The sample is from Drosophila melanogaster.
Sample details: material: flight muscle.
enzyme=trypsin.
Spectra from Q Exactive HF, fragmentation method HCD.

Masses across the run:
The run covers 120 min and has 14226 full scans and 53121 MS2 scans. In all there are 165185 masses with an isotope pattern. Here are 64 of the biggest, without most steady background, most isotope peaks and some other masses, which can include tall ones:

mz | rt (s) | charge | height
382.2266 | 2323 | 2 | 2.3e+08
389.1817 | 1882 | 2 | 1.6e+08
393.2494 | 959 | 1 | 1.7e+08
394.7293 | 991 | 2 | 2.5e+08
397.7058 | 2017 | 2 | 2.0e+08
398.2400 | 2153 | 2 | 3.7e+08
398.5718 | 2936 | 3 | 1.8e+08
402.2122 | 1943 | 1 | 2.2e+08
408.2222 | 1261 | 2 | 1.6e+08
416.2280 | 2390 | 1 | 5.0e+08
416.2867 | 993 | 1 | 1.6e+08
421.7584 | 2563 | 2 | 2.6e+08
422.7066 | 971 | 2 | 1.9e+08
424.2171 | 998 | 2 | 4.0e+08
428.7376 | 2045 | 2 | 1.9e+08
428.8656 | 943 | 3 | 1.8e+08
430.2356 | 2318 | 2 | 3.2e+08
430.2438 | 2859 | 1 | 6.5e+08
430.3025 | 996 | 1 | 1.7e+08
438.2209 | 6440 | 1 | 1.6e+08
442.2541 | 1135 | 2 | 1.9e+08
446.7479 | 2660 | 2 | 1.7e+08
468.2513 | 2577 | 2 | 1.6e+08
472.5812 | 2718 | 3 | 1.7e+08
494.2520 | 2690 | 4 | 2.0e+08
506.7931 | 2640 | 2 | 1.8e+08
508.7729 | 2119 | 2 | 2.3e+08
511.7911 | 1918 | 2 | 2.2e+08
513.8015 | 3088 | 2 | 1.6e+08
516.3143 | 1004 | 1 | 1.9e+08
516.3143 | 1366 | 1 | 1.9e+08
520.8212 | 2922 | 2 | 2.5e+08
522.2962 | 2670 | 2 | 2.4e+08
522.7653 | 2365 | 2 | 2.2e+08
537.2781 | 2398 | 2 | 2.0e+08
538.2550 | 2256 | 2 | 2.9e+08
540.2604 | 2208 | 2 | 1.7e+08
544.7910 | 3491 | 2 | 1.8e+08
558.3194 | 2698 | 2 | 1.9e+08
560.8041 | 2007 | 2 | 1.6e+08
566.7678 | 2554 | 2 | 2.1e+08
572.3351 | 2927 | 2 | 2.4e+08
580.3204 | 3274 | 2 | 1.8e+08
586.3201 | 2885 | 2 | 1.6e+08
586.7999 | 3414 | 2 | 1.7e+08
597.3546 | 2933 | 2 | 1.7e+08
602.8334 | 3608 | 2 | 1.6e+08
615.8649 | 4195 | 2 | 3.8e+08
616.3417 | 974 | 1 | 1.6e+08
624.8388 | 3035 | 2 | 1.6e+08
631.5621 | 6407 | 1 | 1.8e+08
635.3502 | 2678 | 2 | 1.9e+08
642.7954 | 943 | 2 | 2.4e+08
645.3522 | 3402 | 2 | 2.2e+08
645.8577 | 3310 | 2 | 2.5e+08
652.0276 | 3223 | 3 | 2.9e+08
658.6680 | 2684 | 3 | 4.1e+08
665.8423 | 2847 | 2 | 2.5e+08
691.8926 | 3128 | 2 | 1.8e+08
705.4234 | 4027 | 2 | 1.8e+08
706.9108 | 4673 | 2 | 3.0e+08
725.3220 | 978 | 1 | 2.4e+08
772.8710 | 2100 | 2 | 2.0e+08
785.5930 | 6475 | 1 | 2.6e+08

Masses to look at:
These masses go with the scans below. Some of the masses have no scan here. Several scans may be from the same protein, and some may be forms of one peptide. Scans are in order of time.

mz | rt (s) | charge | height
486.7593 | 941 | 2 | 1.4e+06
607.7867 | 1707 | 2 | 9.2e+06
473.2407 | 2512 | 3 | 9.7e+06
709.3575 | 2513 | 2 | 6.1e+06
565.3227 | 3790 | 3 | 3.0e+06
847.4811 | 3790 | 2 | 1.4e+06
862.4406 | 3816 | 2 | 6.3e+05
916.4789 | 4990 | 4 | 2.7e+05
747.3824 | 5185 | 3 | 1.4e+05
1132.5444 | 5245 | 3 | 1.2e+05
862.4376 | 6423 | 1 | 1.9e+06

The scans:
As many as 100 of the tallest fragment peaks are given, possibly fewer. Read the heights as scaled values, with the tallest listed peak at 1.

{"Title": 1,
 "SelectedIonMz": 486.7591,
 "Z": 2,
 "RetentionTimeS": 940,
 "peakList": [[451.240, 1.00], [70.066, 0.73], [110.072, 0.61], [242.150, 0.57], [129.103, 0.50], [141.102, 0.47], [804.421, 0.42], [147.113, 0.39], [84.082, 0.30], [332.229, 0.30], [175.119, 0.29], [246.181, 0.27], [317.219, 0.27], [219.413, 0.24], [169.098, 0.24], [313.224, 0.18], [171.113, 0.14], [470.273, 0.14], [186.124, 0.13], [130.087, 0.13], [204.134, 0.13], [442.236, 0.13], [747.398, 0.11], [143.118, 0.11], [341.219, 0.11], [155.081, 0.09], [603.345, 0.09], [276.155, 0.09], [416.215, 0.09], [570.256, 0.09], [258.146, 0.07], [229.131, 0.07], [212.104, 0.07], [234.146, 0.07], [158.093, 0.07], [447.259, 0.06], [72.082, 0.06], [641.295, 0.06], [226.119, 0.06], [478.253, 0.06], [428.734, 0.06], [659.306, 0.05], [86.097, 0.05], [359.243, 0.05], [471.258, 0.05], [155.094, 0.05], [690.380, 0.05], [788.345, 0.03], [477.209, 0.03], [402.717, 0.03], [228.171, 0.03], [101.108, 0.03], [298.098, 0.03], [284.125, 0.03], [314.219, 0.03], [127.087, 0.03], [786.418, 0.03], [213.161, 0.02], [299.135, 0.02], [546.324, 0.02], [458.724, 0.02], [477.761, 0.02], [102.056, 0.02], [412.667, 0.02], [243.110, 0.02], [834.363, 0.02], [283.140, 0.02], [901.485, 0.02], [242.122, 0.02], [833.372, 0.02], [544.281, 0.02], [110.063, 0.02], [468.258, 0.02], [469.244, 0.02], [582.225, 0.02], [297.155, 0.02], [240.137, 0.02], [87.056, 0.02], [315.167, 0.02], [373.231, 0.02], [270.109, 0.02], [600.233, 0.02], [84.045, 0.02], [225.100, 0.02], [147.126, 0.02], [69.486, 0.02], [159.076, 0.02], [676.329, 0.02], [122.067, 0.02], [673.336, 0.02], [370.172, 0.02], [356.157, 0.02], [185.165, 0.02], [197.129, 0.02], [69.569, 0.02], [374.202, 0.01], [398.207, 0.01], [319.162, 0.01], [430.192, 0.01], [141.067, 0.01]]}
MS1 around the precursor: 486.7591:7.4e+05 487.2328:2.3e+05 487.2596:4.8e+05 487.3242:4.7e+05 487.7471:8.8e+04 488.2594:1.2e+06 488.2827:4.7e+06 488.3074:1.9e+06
Annotated peaks: y_1 = 147.113, y_2 = 332.229, y_3 = 447.259, y_4 = 546.324, y_5 = 603.345, y_6 = 690.380, y_7 = 747.398, y_7(2+) = 374.202, y_8 = 804.421, y_8(2+) = 402.717, y_9 = 901.485, y_9(2+) = 451.240, b_2 = 169.098, b_3 = 226.119, b_4 = 283.140, b_5 = 370.172, b_8 = 641.295, y_1-H2O = 129.103, y_1-NH3 = 130.087, y_2-H2O = 314.219, y_8-H2O = 786.418, y_9-H2O(2+) = 442.236, a_2 = 141.102, parent-H2O(2+) = 477.761, PG-CO internal = 127.087, PG internal = 155.081, PGG internal = 212.104, PGGS internal = 299.135, PGGSG internal = 356.157, imm P = 70.066, imm V = 72.082, imm K-NH3 = 84.082, imm K = 101.108
Top candidate: APGGSGVDK[Carbamidomethyl]K
P(correct): 0.75
Other possibilities: none
Protein: Small ribosomal subunit protein eS10B (RpS10b, Q9VWG3), if the peptide is right

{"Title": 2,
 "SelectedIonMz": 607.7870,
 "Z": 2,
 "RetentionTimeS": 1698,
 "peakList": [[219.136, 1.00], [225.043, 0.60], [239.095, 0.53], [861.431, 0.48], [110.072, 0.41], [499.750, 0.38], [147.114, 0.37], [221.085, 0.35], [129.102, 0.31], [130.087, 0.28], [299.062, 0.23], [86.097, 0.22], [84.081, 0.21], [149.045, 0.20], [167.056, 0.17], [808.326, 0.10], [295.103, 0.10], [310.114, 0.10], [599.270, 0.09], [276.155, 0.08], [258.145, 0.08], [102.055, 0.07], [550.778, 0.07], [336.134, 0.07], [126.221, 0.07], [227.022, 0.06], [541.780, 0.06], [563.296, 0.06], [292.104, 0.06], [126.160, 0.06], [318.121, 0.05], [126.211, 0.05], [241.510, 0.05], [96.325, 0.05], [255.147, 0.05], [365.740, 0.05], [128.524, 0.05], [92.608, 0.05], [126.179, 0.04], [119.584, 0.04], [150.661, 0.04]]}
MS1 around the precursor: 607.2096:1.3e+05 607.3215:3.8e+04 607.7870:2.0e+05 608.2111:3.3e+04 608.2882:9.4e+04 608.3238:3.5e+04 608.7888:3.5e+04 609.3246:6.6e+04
Annotated peaks: nothing assigned
Top candidate: unknown

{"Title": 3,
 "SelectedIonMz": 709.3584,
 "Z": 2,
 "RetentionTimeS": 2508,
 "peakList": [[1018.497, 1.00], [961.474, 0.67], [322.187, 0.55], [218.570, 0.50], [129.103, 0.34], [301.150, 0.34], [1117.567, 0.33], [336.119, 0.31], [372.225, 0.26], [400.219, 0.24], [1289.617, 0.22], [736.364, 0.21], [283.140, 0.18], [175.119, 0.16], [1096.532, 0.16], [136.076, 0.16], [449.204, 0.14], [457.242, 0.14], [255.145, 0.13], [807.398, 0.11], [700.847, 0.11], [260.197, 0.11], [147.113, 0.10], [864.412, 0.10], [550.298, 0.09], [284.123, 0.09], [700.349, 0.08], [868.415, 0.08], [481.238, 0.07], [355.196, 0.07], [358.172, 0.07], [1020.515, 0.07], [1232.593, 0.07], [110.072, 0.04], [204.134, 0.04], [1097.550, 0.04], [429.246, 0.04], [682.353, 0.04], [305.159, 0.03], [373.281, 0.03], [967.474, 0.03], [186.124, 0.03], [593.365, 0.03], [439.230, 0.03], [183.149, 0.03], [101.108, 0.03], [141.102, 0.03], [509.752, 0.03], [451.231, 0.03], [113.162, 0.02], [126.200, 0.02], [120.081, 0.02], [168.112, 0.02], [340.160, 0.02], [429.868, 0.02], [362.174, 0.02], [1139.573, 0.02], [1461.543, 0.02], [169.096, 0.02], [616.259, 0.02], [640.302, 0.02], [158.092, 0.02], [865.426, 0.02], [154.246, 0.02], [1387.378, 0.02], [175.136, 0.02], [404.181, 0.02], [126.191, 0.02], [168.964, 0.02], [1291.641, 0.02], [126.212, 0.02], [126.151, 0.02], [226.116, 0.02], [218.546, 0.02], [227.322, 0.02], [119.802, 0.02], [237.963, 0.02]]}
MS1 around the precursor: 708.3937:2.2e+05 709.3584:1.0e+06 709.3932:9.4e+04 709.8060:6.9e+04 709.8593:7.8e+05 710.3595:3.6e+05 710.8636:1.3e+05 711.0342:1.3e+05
Annotated peaks: y_1 = 175.119, y_2 = 322.187, y_3 = 451.231, y_4 = 550.298, y_6 = 736.364, y_7 = 807.398, y_8 = 864.412, y_9 = 961.474, y_9(2+) = 481.238, y_10 = 1018.497, y_10(2+) = 509.752, y_11 = 1117.567, y_12 = 1232.593, y_13 = 1289.617, b_2 = 186.124, b_3 = 301.150, b_4 = 400.219, b_5 = 457.242, b_8 = 682.353, b_10 = 868.415, b_11 = 967.474, b_12 = 1096.532, y_1-NH3 = 158.092, y_2-NH3 = 305.159, b_2-H2O = 168.112, b_2-NH3 = 169.096, b_3-H2O = 283.140, b_3-NH3 = 284.123, b_5-H2O = 439.230, a_1 = 101.108, a_4 = 372.225, a_5 = 429.246, parent-H2O(2+) = 700.349, parent-NH3(2+) = 700.847, imm F = 120.081
Top candidate: KGDVGPGAGEVEFR
P(correct): 0.99
Other possibilities: none
Protein: Small ribosomal subunit protein eS10B (RpS10b, Q9VWG3)

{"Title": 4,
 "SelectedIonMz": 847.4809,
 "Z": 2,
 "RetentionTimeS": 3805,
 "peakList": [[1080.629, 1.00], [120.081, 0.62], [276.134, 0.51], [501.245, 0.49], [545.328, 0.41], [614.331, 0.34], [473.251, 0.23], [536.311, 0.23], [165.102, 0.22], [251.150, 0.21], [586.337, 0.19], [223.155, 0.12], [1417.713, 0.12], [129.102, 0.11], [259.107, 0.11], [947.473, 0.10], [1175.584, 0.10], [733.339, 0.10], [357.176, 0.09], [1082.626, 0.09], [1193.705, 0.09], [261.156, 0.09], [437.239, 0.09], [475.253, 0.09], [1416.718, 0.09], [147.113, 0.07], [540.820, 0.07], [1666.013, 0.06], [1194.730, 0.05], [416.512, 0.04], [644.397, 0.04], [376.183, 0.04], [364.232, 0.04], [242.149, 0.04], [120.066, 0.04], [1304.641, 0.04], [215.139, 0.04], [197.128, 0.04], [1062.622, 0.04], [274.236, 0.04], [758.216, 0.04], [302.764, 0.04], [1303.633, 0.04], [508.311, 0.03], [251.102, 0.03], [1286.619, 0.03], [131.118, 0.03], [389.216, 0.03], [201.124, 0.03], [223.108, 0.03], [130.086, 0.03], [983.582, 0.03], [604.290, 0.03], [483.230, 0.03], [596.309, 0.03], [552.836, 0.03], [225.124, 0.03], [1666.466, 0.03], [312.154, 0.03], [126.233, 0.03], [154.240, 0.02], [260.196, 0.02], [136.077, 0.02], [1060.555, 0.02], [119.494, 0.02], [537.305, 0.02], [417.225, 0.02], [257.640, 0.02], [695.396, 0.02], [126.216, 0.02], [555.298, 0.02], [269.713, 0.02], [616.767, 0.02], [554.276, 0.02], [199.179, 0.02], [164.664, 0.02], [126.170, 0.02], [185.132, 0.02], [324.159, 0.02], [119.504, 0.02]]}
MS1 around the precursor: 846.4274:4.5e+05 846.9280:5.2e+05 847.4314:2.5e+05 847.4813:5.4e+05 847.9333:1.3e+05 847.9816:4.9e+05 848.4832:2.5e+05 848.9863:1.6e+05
Annotated peaks: y_1 = 147.113, y_2 = 260.196, y_5 = 545.328, y_6 = 644.397, y_9 = 983.582, y_10 = 1080.629, y_10(2+) = 540.820, y_11 = 1193.705, b_2 = 251.102, b_4 = 501.245, b_5 = 614.331, y_1-H2O = 129.102, y_1-NH3 = 130.086, y_10-H2O = 1062.622, b_4-H2O = 483.230, b_5-H2O = 596.309, a_2 = 223.108, a_4 = 473.251, a_5 = 586.337, LHL internal = 364.232, LPPE internal = 437.239, PPEIV internal = 536.311, imm Y = 136.077
Top candidate: SYLHLPPEIVPSTLK
P(correct): 0.99
Other possibilities: none
Protein: Small ribosomal subunit protein eS10B (RpS10b, Q9VWG3)
Probably co-isolated: FQIQDITIEEVDNK [z=2] - y_2 = 261.156, b_2 = 276.134, y_3 = 376.183, b_3 = 389.216, y_4 = 475.253, y_5 = 604.290, y_6 = 733.339, y_8 = 947.473, y_9 = 1060.555, y_10 = 1175.584, y_11 = 1303.633, y_12 = 1416.718

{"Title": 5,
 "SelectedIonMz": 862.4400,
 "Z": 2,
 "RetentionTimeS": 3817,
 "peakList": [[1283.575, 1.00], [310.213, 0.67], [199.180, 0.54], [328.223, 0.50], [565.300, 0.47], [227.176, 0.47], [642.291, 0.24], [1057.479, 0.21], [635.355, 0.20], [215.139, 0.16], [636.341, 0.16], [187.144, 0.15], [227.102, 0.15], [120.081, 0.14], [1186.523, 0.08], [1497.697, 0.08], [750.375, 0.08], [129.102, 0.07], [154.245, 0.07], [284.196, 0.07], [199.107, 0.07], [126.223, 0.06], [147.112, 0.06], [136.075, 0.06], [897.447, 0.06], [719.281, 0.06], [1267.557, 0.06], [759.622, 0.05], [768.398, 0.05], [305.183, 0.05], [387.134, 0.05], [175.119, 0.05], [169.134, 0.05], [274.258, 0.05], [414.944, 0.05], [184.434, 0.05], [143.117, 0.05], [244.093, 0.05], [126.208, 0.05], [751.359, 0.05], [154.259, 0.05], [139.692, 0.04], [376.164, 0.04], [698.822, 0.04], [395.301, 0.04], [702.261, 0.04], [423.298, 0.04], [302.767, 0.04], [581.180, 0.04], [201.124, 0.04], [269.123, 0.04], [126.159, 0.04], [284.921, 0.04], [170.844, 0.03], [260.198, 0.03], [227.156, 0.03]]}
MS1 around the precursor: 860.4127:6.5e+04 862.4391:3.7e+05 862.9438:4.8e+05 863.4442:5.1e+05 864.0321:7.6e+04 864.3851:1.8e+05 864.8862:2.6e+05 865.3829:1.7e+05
Annotated peaks: y_1 = 147.112, y_3 = 305.183, y_5 = 565.300, y_6 = 636.341, y_7 = 750.375, y_8 = 897.447, y_9 = 1057.479, y_10 = 1186.523, y_11 = 1283.575, y_11(2+) = 642.291, y_13 = 1497.697, b_2 = 227.176, b_3 = 328.223, y_1-H2O = 129.102, b_3-H2O = 310.213, b_4-H2O = 423.298, a_2 = 199.180, IT-CO internal = 187.144, PE-CO internal = 199.107, IT internal = 215.139, PE internal = 227.102, PEC[Carbamidomethyl] internal = 387.134, PEC[Carbamidomethyl]FNA internal = 719.281, imm F = 120.081, imm Y = 136.075
Top candidate: LITLPEC[Carbamidomethyl]FNAPYGTK
P(correct): 0.99
Other possibilities: none
Protein: omega-amidase (Dmel\CG8132, Q9VHE4)

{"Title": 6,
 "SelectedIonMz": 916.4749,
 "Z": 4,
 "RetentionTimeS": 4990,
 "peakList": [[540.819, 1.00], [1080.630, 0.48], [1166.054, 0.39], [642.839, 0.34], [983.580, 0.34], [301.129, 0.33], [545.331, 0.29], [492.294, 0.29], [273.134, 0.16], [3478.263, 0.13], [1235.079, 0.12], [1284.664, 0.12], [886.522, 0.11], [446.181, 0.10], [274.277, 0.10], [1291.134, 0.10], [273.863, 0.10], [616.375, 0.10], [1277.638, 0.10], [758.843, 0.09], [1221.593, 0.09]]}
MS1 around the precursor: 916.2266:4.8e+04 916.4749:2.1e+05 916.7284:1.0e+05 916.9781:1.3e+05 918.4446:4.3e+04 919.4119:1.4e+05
Annotated peaks: y_5 = 545.331, y_8 = 886.522, y_9 = 983.580, y_9(2+) = 492.294, y_10 = 1080.630, y_10(2+) = 540.819, b_2 = 301.129, b_18(2+) = 1166.054, b_20(2+) = 1291.134, b_3-H2O = 446.181, a_2 = 273.134
Top candidate: HYYWYLTNEGIEELRSYLHLPPEIVPSTLK picked at isotope +2
P(correct): 0.55
Other possibilities: none
Protein: Small ribosomal subunit protein eS10B (RpS10b, Q9VWG3), if the peptide is right

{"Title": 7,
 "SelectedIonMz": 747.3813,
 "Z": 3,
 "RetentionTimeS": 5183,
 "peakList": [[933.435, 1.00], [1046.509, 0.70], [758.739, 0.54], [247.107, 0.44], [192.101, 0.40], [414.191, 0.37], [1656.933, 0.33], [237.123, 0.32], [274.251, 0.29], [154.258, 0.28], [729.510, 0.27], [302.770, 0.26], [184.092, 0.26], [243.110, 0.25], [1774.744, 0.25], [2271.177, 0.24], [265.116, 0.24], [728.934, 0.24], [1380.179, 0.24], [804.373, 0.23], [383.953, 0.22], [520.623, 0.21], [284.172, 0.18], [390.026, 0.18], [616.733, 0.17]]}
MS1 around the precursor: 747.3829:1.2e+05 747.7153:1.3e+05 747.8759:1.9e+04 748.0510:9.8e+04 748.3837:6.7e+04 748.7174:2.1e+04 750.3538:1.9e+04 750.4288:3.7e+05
Annotated peaks: y_2 = 284.172, y_6 = 804.373, y_7 = 933.435, y_8 = 1046.509, b_2 = 265.116, b_2-H2O = 247.107, a_2 = 237.123
Top candidate: YTVNQLFTNLLEEYVEHK
P(correct): 0.90
Other possibilities: none
Protein: Exocyst complex component 2 (Sec5, Q9VQQ9)

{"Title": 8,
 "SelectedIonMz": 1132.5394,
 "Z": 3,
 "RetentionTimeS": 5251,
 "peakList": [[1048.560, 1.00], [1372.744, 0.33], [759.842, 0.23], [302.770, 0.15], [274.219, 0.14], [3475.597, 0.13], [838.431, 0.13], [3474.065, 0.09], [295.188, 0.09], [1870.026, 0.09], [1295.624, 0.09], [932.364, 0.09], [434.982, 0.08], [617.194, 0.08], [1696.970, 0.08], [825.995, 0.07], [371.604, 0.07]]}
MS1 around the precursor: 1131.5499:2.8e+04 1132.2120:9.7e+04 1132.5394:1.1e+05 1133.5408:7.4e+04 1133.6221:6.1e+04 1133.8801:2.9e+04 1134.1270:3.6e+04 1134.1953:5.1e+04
Annotated peaks: nothing assigned
Top candidate: no peptide assigned

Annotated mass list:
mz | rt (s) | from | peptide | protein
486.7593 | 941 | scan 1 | APGGSGVDK[Carbamidomethyl]K (uncertain) | RpS10b, if the peptide is right
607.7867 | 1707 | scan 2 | unknown | -
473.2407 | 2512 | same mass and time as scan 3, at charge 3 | KGDVGPGAGEVEFR | RpS10b
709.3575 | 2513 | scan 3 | KGDVGPGAGEVEFR | RpS10b
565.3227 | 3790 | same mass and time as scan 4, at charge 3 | SYLHLPPEIVPSTLK | RpS10b
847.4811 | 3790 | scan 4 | SYLHLPPEIVPSTLK | RpS10b
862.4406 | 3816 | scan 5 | LITLPEC[Carbamidomethyl]FNAPYGTK | omega-amidase (Q9VHE4)
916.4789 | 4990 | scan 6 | HYYWYLTNEGIEELRSYLHLPPEIVPSTLK picked at isotope +2 (uncertain) | RpS10b, if the peptide is right
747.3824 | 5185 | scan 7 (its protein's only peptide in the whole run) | YTVNQLFTNLLEEYVEHK | Sec5 (rests on one peptide)
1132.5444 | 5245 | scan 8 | unknown | -
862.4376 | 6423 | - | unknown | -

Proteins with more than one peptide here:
- Scans 3 and 4: 2 peptides of Small ribosomal subunit protein eS10B (RpS10b, Q9VWG3). These scans cover residues 79-93 and 138-151 of its 160 residues. Scans 1 and 6 may belong here too.